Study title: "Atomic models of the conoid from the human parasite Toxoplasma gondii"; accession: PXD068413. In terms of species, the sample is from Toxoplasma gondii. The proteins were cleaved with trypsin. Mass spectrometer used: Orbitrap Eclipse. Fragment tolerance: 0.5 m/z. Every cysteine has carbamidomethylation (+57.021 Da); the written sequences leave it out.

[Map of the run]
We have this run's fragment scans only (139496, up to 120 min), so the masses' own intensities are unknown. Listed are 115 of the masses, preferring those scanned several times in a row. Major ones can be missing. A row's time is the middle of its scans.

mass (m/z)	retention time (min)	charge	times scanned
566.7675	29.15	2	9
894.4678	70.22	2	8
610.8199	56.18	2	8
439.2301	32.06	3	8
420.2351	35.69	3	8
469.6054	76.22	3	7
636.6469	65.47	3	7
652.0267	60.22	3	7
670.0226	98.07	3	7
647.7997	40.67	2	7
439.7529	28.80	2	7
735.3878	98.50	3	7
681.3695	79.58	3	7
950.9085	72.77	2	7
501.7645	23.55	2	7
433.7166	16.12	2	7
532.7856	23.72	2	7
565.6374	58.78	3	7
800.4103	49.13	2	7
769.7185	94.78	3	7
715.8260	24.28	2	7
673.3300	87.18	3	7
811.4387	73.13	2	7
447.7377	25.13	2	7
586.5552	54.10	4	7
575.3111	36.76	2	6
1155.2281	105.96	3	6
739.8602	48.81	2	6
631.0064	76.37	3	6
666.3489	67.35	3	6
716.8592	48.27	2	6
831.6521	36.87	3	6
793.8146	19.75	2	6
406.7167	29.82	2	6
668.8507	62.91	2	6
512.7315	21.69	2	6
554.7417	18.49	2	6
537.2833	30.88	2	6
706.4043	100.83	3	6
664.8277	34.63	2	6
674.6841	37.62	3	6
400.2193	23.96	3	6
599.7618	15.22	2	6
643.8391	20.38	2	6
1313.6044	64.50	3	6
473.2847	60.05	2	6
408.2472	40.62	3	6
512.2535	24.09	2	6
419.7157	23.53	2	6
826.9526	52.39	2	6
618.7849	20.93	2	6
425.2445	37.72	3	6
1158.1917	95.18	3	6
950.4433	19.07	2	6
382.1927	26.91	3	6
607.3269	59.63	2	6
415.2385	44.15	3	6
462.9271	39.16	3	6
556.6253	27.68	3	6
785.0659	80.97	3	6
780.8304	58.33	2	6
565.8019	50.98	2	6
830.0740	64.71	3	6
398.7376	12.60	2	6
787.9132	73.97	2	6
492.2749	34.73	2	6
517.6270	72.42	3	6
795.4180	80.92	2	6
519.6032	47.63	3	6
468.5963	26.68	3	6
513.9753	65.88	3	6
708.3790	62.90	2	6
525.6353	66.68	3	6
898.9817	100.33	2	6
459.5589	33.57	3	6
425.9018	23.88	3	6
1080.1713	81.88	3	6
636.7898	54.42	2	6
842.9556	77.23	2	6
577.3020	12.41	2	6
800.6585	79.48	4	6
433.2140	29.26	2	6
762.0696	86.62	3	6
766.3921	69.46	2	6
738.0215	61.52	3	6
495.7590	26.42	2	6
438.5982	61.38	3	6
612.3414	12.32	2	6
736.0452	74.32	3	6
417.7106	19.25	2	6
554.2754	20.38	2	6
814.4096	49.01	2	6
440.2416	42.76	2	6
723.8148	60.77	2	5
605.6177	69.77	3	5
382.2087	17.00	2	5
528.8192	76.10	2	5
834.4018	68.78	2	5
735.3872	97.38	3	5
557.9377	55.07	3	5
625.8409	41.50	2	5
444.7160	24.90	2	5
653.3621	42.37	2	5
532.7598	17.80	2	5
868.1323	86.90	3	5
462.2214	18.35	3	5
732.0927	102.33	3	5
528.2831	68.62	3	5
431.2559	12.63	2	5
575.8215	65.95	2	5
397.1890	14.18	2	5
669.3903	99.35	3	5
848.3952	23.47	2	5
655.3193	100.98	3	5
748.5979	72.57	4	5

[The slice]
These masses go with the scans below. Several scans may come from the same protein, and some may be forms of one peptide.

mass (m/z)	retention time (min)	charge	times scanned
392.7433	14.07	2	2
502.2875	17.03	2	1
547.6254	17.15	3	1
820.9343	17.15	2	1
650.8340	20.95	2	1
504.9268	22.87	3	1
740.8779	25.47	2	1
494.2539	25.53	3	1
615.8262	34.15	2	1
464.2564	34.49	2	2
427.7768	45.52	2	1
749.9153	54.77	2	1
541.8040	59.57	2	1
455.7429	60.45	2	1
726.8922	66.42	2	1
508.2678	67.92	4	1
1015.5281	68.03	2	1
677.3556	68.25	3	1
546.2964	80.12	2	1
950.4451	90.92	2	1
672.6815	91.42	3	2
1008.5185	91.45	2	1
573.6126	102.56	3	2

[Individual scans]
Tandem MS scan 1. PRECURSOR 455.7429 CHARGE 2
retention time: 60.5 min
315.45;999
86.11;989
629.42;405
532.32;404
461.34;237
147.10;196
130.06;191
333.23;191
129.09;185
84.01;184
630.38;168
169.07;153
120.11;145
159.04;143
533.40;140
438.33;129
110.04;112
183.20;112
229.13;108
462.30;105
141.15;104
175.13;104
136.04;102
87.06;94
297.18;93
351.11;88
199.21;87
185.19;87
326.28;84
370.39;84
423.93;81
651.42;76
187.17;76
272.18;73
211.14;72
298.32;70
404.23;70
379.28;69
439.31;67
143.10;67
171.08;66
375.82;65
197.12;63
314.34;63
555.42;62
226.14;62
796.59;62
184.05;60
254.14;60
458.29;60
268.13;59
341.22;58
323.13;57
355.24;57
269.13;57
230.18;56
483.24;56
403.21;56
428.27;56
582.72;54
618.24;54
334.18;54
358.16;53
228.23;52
Fragment assignments: {"147.10": "y1", "333.23": "y2", "404.23": "y3", "461.34": "y4", "532.32": "y5", "629.42": "y6", "315.45": "y6 2+", "169.07": "b2", "379.28": "b4", "129.09": "y1-H2O", "130.06": "y1-NH3", "84.01": "a1", "141.15": "a2", "254.14": "a3", "86.11": "immonium L/I", "159.04": "immonium W", "533.40": "y5 13C", "630.38": "y6 13C"}
Candidate peptides:
  (-17.03)-QGLPAGAWK [confident, 99%]
From: Transmembrane protein (TGME49_308970, A0A125YT37)

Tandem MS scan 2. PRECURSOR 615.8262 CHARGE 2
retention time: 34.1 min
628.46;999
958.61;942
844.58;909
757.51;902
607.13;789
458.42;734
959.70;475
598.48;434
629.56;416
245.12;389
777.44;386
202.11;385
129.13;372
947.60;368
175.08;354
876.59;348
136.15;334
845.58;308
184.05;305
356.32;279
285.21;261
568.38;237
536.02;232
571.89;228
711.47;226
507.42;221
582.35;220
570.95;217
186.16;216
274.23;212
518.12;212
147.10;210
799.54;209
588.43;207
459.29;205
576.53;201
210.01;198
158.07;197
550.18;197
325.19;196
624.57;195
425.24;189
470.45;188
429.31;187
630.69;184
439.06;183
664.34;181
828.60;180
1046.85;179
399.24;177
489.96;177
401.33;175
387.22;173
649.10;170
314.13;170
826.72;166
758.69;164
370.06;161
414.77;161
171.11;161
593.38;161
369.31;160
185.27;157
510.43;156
Fragment assignments: {"175.08": "y1", "274.23": "y2", "458.42": "y4", "628.46": "y6", "757.51": "y7", "844.58": "y8", "958.61": "y9", "202.11": "b3", "387.22": "b5", "184.05": "b3-H2O", "369.31": "y3-H2O or b5-H2O", "607.13": "precursor-H2O 2+", "459.29": "y4 13C", "629.56": "y6 13C", "758.69": "y7 13C", "845.58": "y8 13C", "959.70": "y9 13C"}
Candidate peptides:
  GSGANSEGIALVR [confident, 99%]
From: Profilin (TGME49_316360, A0A125YPM5)

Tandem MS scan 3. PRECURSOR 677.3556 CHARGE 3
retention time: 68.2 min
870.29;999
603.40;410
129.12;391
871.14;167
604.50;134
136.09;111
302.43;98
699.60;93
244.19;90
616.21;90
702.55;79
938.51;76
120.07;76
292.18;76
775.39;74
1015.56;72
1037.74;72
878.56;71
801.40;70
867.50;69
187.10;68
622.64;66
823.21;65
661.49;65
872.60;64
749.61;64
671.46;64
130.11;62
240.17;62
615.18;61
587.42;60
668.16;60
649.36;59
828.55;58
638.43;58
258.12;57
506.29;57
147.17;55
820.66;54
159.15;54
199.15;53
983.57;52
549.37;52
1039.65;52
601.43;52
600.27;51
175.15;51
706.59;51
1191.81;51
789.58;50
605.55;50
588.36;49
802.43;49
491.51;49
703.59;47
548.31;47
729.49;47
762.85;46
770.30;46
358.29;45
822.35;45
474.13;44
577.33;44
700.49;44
Fragment assignments: {"175.15": "y1", "506.29": "y4", "603.40": "y5", "302.43": "y5 2+", "702.55": "y6", "872.60": "y8", "1191.81": "y11", "870.29": "y16 2+", "292.18": "b2", "120.07": "immonium F", "136.09": "immonium Y", "604.50": "y5 13C", "703.59": "y6 13C"}
Candidate peptides:
  YKPPTHDFGDAVVPFIAR [confident, 99%]
From: Transmembrane protein (TGME49_308970, A0A125YT37)

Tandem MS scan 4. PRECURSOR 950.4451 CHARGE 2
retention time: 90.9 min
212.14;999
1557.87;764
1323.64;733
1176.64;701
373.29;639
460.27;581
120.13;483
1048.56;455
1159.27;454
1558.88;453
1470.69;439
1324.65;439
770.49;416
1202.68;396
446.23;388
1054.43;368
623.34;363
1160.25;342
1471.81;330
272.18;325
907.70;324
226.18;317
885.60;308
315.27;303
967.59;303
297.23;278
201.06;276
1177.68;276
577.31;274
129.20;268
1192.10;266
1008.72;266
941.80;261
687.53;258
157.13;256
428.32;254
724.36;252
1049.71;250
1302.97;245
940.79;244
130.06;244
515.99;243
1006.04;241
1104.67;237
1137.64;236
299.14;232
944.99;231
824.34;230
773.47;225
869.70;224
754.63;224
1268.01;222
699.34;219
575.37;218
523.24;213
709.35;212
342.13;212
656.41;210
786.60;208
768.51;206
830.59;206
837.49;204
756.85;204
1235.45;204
Fragment assignments: {"373.29": "y3", "460.27": "y4", "623.34": "y5", "770.49": "y6", "885.60": "y7", "1048.56": "y8", "1176.64": "y9", "1323.64": "y10", "1470.69": "y11", "1557.87": "y12", "577.31": "b6", "724.36": "b7", "129.20": "y1-H2O", "515.99": "y8-H2O 2+", "212.14": "b3-H2O", "315.27": "a4", "941.80": "precursor-H2O 2+", "120.13": "immonium F", "1049.71": "y8 13C", "1177.68": "y9 13C", "1324.65": "y10 13C", "1471.81": "y11 13C", "1558.88": "y12 13C"}
Candidate peptides:
  GTAISFFQYDFYSPEK [confident, 99%]
From: RNA helicase (TGME49_313240, S8EUA0)

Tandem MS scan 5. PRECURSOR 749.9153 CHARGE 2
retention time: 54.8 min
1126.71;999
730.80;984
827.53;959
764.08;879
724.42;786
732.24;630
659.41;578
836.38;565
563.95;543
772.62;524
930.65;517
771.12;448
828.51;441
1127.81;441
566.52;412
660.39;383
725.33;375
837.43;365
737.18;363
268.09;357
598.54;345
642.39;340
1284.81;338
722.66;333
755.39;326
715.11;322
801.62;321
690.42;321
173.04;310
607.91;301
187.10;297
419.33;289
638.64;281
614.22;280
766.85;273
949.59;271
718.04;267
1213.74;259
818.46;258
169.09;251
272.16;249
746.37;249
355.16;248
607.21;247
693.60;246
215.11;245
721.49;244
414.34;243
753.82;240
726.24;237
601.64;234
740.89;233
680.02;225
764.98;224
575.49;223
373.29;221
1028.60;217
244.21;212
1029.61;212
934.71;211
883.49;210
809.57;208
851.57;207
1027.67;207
Fragment assignments: {"801.62": "y7", "930.65": "y8", "1126.71": "y10", "563.95": "y10 2+", "1213.74": "y11", "1284.81": "y12", "693.60": "y13 2+", "215.11": "b2", "373.29": "b4", "414.34": "y4-H2O", "355.16": "b4-H2O", "809.57": "b8-NH3", "187.10": "a2", "740.89": "precursor-H2O 2+", "1127.81": "y10 13C"}
Candidate peptides:
  ITASPVEQLQGVTR [confident, 99%]
From: subtilisin (SUB2, A0A125YTZ4)

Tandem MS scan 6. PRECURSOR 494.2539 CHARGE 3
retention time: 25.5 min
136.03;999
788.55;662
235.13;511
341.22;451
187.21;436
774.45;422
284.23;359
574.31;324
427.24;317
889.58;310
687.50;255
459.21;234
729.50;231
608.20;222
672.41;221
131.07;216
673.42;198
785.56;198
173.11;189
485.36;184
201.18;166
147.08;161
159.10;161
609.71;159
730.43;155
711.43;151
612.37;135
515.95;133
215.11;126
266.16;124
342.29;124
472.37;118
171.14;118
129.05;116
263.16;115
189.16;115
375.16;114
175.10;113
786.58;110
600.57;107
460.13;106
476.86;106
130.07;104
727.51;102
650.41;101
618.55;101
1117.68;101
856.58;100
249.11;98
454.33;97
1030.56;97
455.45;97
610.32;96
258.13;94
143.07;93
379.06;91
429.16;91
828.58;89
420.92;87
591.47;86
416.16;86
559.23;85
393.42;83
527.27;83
Fragment assignments: {"147.08": "y1", "284.23": "y2", "672.41": "y5", "785.56": "y6", "393.42": "y6 2+", "856.58": "y7", "429.16": "y7 2+", "472.37": "y8 2+", "1030.56": "y9", "515.95": "y9 2+", "1117.68": "y10", "559.23": "y10 2+", "609.71": "y11 2+", "263.16": "b2", "129.05": "y1-H2O", "266.16": "y2-H2O", "235.13": "a2", "136.03": "immonium Y", "786.58": "y6 13C"}
Candidate peptides:
  VYTSSSAIM(+15.99)QIHK [confident, 99%]
From: Transmembrane protein (TGME49_308970, A0A125YT37)

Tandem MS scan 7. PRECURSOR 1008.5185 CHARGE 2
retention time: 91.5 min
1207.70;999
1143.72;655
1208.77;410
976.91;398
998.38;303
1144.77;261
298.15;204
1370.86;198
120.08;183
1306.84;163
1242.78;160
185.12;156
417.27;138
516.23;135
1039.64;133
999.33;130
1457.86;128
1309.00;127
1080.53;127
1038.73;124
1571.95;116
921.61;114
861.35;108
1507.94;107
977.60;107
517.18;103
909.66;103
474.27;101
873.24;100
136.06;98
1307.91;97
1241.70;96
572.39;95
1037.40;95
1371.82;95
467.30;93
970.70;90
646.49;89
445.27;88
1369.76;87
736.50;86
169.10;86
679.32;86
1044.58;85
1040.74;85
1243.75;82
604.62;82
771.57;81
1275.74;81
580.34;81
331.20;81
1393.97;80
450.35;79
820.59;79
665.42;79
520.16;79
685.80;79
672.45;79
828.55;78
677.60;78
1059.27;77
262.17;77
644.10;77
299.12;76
Fragment assignments: {"417.27": "y3", "665.42": "y5", "736.50": "y6", "1039.64": "y9", "520.16": "y9 2+", "1207.70": "y11", "604.62": "y11 2+", "1370.86": "y12", "685.80": "y12 2+", "1457.86": "y13", "1571.95": "y14", "185.12": "b2", "298.15": "b3", "445.27": "b4", "646.49": "b6", "977.60": "b9", "120.08": "immonium F", "136.06": "immonium Y", "1040.74": "y9 13C", "1208.77": "y11 13C", "1371.82": "y12 13C"}
Candidate peptides:
  LALFNSYPAGFVATM(+15.99)ELR [confident, 99%]
From: Transmembrane protein (TGME49_308970, A0A125YT37)

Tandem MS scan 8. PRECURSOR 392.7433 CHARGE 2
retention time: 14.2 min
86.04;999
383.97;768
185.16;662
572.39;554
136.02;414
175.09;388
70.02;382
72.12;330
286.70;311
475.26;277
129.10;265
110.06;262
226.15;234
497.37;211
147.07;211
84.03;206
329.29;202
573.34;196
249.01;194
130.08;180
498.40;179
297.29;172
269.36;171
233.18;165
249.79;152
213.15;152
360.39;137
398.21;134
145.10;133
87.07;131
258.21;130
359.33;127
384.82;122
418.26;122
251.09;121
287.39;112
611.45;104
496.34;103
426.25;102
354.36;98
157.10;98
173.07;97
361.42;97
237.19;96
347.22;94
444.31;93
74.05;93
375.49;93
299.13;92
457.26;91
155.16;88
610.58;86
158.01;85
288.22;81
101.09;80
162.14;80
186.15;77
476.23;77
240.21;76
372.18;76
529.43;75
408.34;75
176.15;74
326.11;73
Fragment assignments: none made
Candidate peptides: no reliable match

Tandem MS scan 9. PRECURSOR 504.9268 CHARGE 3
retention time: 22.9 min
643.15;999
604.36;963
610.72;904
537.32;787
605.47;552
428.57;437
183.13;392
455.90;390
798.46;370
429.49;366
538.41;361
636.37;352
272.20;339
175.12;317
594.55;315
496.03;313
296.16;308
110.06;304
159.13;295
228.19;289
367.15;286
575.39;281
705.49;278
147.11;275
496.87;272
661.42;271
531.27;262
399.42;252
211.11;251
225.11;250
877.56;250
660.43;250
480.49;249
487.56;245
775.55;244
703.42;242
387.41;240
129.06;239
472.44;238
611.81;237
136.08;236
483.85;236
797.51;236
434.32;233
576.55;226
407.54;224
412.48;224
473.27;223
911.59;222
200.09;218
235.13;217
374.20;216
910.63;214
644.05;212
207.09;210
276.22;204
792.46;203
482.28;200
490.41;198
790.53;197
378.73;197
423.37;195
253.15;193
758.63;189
Fragment assignments: {"147.11": "y1", "276.22": "y2", "604.36": "y6", "703.42": "y7", "790.53": "y8", "877.56": "y9", "225.11": "b2", "296.16": "b3", "367.15": "b4", "537.32": "b6", "636.37": "b7", "483.85": "b11 2+", "207.09": "b2-H2O", "792.46": "b9-H2O", "110.06": "immonium H", "538.41": "b6 13C"}
Candidate peptides:
  SHAALGVSSVGAAEEK [confident, 99%]
From: Small nuclear ribonucleoprotein polypeptide A', putative (TGME49_229210, A0A125YG92)

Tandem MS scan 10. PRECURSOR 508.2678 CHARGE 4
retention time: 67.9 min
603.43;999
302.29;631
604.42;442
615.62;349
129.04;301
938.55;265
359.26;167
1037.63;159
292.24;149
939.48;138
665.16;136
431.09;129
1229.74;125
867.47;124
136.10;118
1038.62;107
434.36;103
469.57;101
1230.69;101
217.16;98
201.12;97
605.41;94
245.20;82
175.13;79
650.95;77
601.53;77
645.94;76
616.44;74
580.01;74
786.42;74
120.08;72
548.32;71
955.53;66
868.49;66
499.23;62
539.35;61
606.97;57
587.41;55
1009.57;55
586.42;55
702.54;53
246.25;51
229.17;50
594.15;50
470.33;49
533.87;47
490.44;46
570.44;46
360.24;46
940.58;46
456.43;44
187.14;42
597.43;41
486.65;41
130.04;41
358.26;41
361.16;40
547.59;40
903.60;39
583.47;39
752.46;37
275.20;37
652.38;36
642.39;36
Same neutral mass as scan 3, at another charge and at about the same time. The peaks in common include that scan's b2, y1, y5, y5 2+ and y6.
Fragment assignments: {"175.13": "y1", "359.26": "y3", "603.43": "y5", "302.29": "y5 2+", "702.54": "y6", "292.24": "b2", "587.41": "b5", "580.01": "b10 2+", "1229.74": "b11", "615.62": "b11 2+", "665.16": "b12 2+", "229.17": "y2-NH3", "586.42": "y5-NH3", "275.20": "b2-NH3", "570.44": "b5-NH3", "120.08": "immonium F", "136.10": "immonium Y", "360.24": "y3 13C", "604.42": "y5 13C", "1230.69": "b11 13C"}
Candidate peptides:
  YKPPTHDFGDAVVPFIAR [confident, 99%]
From: Transmembrane protein (TGME49_308970, A0A125YT37)

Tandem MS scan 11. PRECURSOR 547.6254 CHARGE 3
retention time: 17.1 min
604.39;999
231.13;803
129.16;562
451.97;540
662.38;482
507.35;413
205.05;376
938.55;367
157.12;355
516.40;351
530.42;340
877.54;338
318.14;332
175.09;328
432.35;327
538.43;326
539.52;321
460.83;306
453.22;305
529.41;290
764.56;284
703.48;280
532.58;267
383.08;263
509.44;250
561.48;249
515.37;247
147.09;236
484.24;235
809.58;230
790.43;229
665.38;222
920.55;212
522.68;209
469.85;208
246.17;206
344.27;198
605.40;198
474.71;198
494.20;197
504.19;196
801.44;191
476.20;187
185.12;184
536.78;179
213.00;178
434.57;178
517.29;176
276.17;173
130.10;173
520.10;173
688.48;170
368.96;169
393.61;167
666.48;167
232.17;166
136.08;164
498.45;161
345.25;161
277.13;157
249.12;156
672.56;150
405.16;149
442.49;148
Relative to scan 9, this peptide measures about 128.10 Da heavier. The peaks in common include that scan's y1, y2, y6, y7, y8 and y9. Shifted by that mass: scan 9's b6 to 665.38 (b7 here), b7 to 764.56 (b8 here).
Fragment assignments: {"147.09": "y1", "276.17": "y2", "405.16": "y3", "604.39": "y6", "703.48": "y7", "790.43": "y8", "877.54": "y9", "213.00": "b4 2+", "665.38": "b7", "764.56": "b8", "383.08": "b8 2+", "938.55": "b10", "469.85": "b10 2+", "129.16": "y1-H2O", "920.55": "b10-H2O", "460.83": "b10-H2O 2+", "476.20": "y4 or y15 3+", "605.40": "y6 13C"}
Candidate peptides:
  KSHAALGVSSVGAAEEK [confident, 99%]
From: Small nuclear ribonucleoprotein polypeptide A', putative (TGME49_229210, A0A125YG92)

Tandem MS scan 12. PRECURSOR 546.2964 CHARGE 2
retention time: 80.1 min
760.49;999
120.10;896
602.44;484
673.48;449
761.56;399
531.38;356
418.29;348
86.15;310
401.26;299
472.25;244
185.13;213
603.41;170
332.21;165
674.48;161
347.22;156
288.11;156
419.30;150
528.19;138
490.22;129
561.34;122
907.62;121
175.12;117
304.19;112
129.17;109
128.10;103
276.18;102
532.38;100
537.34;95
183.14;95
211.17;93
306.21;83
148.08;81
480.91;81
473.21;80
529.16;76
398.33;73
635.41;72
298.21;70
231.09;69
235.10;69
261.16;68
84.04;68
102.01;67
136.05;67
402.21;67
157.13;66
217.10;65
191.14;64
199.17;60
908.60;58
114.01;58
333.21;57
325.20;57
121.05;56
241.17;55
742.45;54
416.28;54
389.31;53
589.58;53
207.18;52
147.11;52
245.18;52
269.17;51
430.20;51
Fragment assignments: {"175.12": "y1", "276.18": "y2", "347.22": "y3", "418.29": "y4", "531.38": "y5", "602.44": "y6", "673.48": "y7", "760.49": "y8", "907.62": "y9", "114.01": "b1", "185.13": "b2", "332.21": "b3", "490.22": "b5", "561.34": "b6", "742.45": "y8-H2O", "480.91": "y10-H2O 2+", "472.25": "b5-H2O", "304.19": "a3", "401.26": "b4-H2O or y4-NH3", "537.34": "precursor-H2O 2+", "120.10": "immonium F", "473.21": "b5-H2O 13C", "532.38": "y5 13C", "603.41": "y6 13C", "761.56": "y8 13C", "908.60": "y9 13C"}
Candidate peptides:
  (+42.01)-AAFSAALAATR [confident, 99%]
From: Profilin (TGME49_316360, A0A125YPM5)

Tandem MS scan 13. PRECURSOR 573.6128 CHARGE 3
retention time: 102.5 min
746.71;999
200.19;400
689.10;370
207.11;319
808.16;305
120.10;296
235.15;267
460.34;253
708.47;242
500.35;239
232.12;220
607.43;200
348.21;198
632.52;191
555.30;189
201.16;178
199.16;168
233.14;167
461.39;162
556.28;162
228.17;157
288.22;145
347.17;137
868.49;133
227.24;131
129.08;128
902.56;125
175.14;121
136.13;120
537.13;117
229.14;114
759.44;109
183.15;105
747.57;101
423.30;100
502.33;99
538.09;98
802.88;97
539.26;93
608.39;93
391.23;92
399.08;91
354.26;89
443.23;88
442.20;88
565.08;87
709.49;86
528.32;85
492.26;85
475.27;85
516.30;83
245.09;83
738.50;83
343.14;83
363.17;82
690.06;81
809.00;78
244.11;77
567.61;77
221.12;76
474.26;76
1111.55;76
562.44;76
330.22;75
Fragment assignments: {"175.14": "y1", "232.12": "y2", "347.17": "y3", "460.34": "y4", "607.43": "y5", "708.47": "y6", "868.49": "y7", "1111.55": "y10", "235.15": "b2", "348.21": "b3", "207.11": "a2", "567.61": "precursor-H2O 3+", "120.10": "immonium F", "709.49": "y6 13C"}
Candidate peptides:
  SFLIFDGACTFLDGR [confident, 99%]
From: Transmembrane protein (TGME49_308970, A0A125YT37)

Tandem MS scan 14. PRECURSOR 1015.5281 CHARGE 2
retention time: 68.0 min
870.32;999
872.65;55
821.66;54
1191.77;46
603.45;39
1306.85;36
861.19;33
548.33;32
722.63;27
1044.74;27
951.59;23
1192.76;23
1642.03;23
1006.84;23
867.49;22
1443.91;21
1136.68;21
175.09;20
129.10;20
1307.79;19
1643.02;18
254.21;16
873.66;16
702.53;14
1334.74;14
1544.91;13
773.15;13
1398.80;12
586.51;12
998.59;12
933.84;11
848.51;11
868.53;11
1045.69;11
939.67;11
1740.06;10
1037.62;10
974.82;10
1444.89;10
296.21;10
The same neutral mass as scan 10, at another charge and at about the same time. Shared peaks include that scan's y1, y5 and y6.
Fragment assignments: {"175.09": "y1", "603.45": "y5", "702.53": "y6", "872.65": "y8", "1044.74": "y10", "1191.77": "y11", "1306.85": "y12", "1443.91": "y13", "722.63": "y13 2+", "1642.03": "y15", "870.32": "y16 2+", "861.19": "y16-H2O 2+", "1006.84": "precursor-H2O 2+", "873.66": "y8 13C", "1045.69": "y10 13C", "1192.76": "y11 13C", "1307.79": "y12 13C", "1444.89": "y13 13C", "1643.02": "y15 13C"}
Candidate peptides:
  YKPPTHDFGDAVVPFIAR [confident, 99%]
From: Transmembrane protein (TGME49_308970, A0A125YT37)

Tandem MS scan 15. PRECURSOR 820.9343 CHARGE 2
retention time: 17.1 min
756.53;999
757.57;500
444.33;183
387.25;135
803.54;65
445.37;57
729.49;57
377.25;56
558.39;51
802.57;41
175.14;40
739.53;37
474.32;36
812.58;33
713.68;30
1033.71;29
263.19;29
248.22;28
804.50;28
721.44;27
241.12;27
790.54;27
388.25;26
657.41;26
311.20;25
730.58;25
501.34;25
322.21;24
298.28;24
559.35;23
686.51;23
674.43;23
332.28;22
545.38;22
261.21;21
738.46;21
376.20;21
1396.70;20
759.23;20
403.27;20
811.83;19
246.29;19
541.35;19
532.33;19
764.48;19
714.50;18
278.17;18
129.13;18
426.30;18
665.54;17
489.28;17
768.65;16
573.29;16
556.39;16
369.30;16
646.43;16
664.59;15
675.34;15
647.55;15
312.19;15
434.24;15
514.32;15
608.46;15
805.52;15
Fragment assignments: {"790.54": "y8", "1033.71": "y11", "756.53": "y16 2+", "764.48": "b8", "387.25": "y3-H2O"}
Candidate peptides:
  KSHAALGVSSVGAAEEK [probable, 90%]
From: Small nuclear ribonucleoprotein polypeptide A', putative (TGME49_229210, A0A125YG92)

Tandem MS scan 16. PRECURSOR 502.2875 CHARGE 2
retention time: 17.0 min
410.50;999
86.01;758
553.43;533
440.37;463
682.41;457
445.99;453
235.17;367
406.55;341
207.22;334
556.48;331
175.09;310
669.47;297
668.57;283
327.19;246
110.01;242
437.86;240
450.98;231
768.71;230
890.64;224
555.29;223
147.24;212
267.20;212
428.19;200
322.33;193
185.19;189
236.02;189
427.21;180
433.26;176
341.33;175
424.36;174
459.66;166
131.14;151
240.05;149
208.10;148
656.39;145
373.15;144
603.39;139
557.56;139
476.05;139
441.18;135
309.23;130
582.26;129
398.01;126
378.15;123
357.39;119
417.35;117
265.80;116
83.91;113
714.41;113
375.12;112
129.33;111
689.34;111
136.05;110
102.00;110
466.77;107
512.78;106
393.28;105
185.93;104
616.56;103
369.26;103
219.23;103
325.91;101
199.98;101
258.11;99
Fragment assignments: {"175.09": "y1", "369.26": "y3", "440.37": "y4", "553.43": "y5", "682.41": "y6", "410.50": "y7 2+", "890.64": "y8", "445.99": "y8 2+", "185.19": "b2", "322.33": "b3", "433.26": "b4-H2O", "714.41": "b7-H2O", "110.01": "immonium H", "441.18": "y4 13C"}
Candidate peptides:
  LAHEIAPPR [confident, 99%]
From: Small nuclear ribonucleoprotein polypeptide A', putative (TGME49_229210, A0A125YG92)

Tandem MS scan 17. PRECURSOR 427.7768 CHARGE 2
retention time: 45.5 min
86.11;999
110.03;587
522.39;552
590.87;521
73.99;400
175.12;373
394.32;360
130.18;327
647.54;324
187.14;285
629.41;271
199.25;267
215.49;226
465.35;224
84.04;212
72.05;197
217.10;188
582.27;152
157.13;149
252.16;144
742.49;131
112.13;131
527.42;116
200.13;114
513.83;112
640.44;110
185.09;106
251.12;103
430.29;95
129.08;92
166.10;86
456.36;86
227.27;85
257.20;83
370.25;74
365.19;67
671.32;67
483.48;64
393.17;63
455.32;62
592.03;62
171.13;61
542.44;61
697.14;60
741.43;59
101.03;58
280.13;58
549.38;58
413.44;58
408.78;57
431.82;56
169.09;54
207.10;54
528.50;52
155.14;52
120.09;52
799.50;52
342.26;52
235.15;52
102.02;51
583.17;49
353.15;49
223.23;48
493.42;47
Fragment assignments: {"175.12": "y1", "456.36": "y4", "527.42": "y5", "640.44": "y6", "741.43": "y7", "157.13": "y1-H2O", "342.26": "y3-NH3", "549.38": "b6-H2O", "187.14": "a2", "528.50": "y5 13C"}
Candidate peptides:
  LTLAPAIR [likely, 80%]

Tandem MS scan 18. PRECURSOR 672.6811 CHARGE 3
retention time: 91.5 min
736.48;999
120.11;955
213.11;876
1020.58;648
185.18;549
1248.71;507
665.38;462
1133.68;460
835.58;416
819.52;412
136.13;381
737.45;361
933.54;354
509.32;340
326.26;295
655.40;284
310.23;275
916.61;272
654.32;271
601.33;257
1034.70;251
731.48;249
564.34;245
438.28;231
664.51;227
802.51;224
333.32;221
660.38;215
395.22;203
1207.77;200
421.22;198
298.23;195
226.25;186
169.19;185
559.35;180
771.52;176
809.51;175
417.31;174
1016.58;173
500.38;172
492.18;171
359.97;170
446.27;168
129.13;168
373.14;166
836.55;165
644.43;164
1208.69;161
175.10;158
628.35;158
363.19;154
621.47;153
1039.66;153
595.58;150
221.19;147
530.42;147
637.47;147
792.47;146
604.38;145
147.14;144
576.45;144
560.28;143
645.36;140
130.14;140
The same neutral mass as scan 7, at another charge and at about the same time. Shared peaks include scan 7's b2, b3, y3, y5, y6, y9, y11 and y11 2+.
Fragment assignments: {"175.10": "y1", "417.31": "y3", "564.34": "y4", "665.38": "y5", "333.32": "y5 2+", "736.48": "y6", "835.58": "y7", "1039.66": "y9", "1207.77": "y11", "604.38": "y11 2+", "916.61": "y16 2+", "185.18": "b2", "298.23": "b3", "559.35": "b5", "809.51": "b7", "1034.70": "b10", "628.35": "b6-H2O", "792.47": "b7-NH3", "1016.58": "b10-H2O", "120.11": "immonium F", "136.13": "immonium Y", "737.45": "y6 13C", "836.55": "y7 13C", "1208.69": "y11 13C"}
Candidate peptides:
  LALFNSYPAGFVATM(+15.99)ELR [confident, 99%]
From: Transmembrane protein (TGME49_308970, A0A125YT37)

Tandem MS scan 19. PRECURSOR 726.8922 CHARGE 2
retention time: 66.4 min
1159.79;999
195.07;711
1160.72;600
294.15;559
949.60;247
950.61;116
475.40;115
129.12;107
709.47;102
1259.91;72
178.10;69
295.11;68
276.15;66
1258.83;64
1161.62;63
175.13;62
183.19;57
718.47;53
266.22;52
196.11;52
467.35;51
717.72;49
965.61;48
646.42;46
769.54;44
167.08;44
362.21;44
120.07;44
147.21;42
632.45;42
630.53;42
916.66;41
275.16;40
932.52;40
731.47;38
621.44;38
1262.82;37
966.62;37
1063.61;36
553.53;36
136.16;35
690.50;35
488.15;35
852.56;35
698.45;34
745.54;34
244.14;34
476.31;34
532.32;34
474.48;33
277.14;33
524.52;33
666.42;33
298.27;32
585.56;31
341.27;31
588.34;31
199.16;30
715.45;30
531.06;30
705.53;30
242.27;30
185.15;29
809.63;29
Fragment assignments: {"175.13": "y1", "666.42": "y6", "852.56": "y7", "949.60": "y8", "475.40": "y8 2+", "1159.79": "y10", "1258.83": "y11", "698.45": "y12 2+", "195.07": "b2", "294.15": "b3", "932.52": "y8-NH3", "276.15": "b3-H2O", "769.54": "b7-H2O", "167.08": "a2", "266.22": "a3", "120.07": "immonium F", "950.61": "y8 13C", "1160.72": "y10 13C"}
Candidate peptides:
  GHVPIPWATATFR [confident, 99%]
From: Transmembrane protein (TGME49_308970, A0A125YT37)

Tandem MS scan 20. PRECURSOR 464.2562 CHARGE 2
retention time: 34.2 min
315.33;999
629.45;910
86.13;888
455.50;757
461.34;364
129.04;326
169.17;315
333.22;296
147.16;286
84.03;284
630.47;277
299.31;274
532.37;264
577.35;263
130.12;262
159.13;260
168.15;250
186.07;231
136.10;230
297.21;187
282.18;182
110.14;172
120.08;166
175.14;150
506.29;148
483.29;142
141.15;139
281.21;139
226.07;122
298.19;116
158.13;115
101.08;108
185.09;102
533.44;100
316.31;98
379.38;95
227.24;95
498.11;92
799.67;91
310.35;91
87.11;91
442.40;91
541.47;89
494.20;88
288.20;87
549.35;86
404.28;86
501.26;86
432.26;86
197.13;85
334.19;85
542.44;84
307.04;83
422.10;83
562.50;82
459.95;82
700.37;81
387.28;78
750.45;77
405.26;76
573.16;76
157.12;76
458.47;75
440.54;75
Compared with scan 1, the neutral mass is about 17.03 Da heavier. Shared peaks include scan 1's y1, y2, y3, y4, y5 and y6. Moved by the same mass: that scan's b2 to 186.07.
Fragment assignments: {"147.16": "y1", "333.22": "y2", "404.28": "y3", "461.34": "y4", "532.37": "y5", "629.45": "y6", "799.67": "y8", "186.07": "b2", "299.31": "b3", "387.28": "y3-NH3", "168.15": "b2-H2O", "169.17": "b2-NH3", "281.21": "b3-H2O", "282.18": "b3-NH3", "506.29": "b6-H2O", "577.35": "b7-H2O", "101.08": "a1", "158.13": "a2", "315.33": "y6 2+ or y2-H2O", "455.50": "precursor-H2O 2+", "86.13": "immonium L/I", "159.13": "immonium W", "533.44": "y5 13C", "630.47": "y6 13C"}
Candidate peptides:
  QGLPAGAWK [confident, 99%]
From: Transmembrane protein (TGME49_308970, A0A125YT37)

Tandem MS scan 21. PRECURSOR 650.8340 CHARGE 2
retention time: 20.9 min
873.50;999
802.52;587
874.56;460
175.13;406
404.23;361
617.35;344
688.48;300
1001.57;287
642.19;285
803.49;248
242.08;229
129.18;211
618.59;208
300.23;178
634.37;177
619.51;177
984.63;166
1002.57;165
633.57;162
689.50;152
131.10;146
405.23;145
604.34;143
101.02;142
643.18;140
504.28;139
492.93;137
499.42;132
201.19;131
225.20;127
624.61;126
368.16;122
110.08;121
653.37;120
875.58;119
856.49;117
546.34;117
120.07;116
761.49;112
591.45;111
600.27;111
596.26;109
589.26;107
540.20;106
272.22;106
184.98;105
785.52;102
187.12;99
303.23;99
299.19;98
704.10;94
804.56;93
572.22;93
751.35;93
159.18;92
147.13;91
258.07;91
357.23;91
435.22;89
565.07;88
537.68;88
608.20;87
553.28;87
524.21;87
Fragment assignments: {"175.13": "y1", "303.23": "y2", "404.23": "y3", "617.35": "y5", "688.48": "y6", "802.52": "y7", "873.50": "y8", "1001.57": "y9", "187.12": "b2", "300.23": "b3", "499.42": "b5", "856.49": "y8-NH3", "159.18": "a2", "272.22": "a3", "689.50": "y6 13C", "803.49": "y7 13C", "874.56": "y8 13C", "1002.57": "y9 13C"}
Candidate peptides:
  ADLQANANVTQR [confident, 99%]
From: RNA helicase (TGME49_313240, S8EUA0)

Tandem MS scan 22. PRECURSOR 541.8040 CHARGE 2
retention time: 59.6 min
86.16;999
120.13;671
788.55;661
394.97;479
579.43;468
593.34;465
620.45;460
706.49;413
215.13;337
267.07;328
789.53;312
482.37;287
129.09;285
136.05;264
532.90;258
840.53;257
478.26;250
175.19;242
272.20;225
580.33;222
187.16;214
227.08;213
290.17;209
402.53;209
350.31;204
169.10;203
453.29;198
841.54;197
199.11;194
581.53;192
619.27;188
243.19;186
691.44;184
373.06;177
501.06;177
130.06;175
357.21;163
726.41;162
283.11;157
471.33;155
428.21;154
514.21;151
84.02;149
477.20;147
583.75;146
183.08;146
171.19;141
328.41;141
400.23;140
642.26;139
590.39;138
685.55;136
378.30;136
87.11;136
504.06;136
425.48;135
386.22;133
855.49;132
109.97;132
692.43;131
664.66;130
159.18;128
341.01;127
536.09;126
Fragment assignments: {"175.19": "y1", "272.20": "y2", "482.37": "y4", "579.43": "y5", "726.41": "y6", "840.53": "y7", "243.19": "b2", "357.21": "b3", "215.13": "a2", "532.90": "precursor-H2O 2+", "120.13": "immonium F", "580.33": "y5 13C"}
Candidate peptides:
  LENFPPLPR [confident, 99%]
From: Small nuclear ribonucleoprotein polypeptide A', putative (TGME49_229210, A0A125YG92)

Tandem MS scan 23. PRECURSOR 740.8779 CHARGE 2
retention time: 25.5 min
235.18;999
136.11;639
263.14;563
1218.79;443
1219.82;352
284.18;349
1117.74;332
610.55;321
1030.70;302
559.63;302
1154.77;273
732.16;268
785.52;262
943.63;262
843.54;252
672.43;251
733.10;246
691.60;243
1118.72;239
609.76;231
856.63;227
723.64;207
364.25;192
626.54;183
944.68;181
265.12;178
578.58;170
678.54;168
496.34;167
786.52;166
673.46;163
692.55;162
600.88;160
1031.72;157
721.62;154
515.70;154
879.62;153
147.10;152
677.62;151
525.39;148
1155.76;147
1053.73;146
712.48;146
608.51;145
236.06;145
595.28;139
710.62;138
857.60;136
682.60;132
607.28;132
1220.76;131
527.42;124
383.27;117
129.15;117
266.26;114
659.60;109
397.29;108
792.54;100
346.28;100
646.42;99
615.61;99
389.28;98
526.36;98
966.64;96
The same neutral mass as scan 6, at another charge and at about the same time. Recurring here: scan 6's y1, y2, y5, y6, y7, y9, y10 and y10 2+.
Fragment assignments: {"147.10": "y1", "284.18": "y2", "397.29": "y3", "525.39": "y4", "672.43": "y5", "785.52": "y6", "856.63": "y7", "943.63": "y8", "1030.70": "y9", "1117.74": "y10", "559.63": "y10 2+", "1218.79": "y11", "691.60": "y12 2+", "263.14": "b2", "364.25": "b3", "129.15": "y1-H2O", "346.28": "b3-H2O", "607.28": "b6-H2O", "678.54": "b7-H2O", "235.18": "a2", "732.16": "precursor-H2O 2+", "136.11": "immonium Y", "786.52": "y6 13C", "857.60": "y7 13C", "944.68": "y8 13C", "1031.72": "y9 13C", "1118.72": "y10 13C", "1219.82": "y11 13C"}
Candidate peptides:
  VYTSSSAIM(+15.99)QIHK [confident, 99%]
From: Transmembrane protein (TGME49_308970, A0A125YT37)

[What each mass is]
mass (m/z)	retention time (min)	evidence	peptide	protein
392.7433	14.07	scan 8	unlabelled	-
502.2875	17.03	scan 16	LAHEIAPPR	Small nuclear ribonucleoprotein polypeptide A', putative (A0A125YG92)
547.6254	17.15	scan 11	KSHAALGVSSVGAAEEK	Small nuclear ribonucleoprotein polypeptide A', putative (A0A125YG92)
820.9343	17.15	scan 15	KSHAALGVSSVGAAEEK	Small nuclear ribonucleoprotein polypeptide A', putative (A0A125YG92)
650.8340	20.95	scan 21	ADLQANANVTQR	RNA helicase (S8EUA0)
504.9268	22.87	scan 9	SHAALGVSSVGAAEEK	Small nuclear ribonucleoprotein polypeptide A', putative (A0A125YG92)
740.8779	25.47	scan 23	VYTSSSAIM(+15.99)QIHK	Transmembrane protein (A0A125YT37)
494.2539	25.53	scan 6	VYTSSSAIM(+15.99)QIHK	Transmembrane protein (A0A125YT37)
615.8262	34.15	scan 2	GSGANSEGIALVR	Profilin (A0A125YPM5)
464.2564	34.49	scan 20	QGLPAGAWK	Transmembrane protein (A0A125YT37)
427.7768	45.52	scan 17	LTLAPAIR (uncertain)	-
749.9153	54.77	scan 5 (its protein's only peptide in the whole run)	ITASPVEQLQGVTR	SUB2 (rests on one peptide)
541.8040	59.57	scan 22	LENFPPLPR	Small nuclear ribonucleoprotein polypeptide A', putative (A0A125YG92)
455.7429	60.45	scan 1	(-17.03)-QGLPAGAWK	Transmembrane protein (A0A125YT37)
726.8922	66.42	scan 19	GHVPIPWATATFR	Transmembrane protein (A0A125YT37)
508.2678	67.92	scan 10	YKPPTHDFGDAVVPFIAR	Transmembrane protein (A0A125YT37)
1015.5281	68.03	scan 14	YKPPTHDFGDAVVPFIAR	Transmembrane protein (A0A125YT37)
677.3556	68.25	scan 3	YKPPTHDFGDAVVPFIAR	Transmembrane protein (A0A125YT37)
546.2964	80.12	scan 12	(+42.01)-AAFSAALAATR	Profilin (A0A125YPM5)
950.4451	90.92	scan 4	GTAISFFQYDFYSPEK	RNA helicase (S8EUA0)
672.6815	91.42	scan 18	LALFNSYPAGFVATM(+15.99)ELR	Transmembrane protein (A0A125YT37)
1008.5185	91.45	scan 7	LALFNSYPAGFVATM(+15.99)ELR	Transmembrane protein (A0A125YT37)
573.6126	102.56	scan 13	SFLIFDGACTFLDGR	Transmembrane protein (A0A125YT37)

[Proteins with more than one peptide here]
- Scans 1, 3, 6, 7, 10, 13, 14, 18, 19, 20 and 23: 6 peptides of Transmembrane protein (TGME49_308970, A0A125YT37). These scans cover residues 43-51, 150-180, 241-255 and 273-303 of its 342 residues.
- Scans 2 and 12: 2 peptides of Profilin (TGME49_316360, A0A125YPM5). These scans cover residues 2-12 and 130-142 of its 196 residues.
- Scans 4 and 21: 2 peptides of RNA helicase (TGME49_313240, S8EUA0). These scans cover residues 601-612 and 733-748 of its 784 residues.
- Scans 9, 11, 15, 16 and 22: 4 peptides of Small nuclear ribonucleoprotein polypeptide A', putative (TGME49_229210, A0A125YG92). These scans cover residues 56-64 and 169-194 of its 254 residues.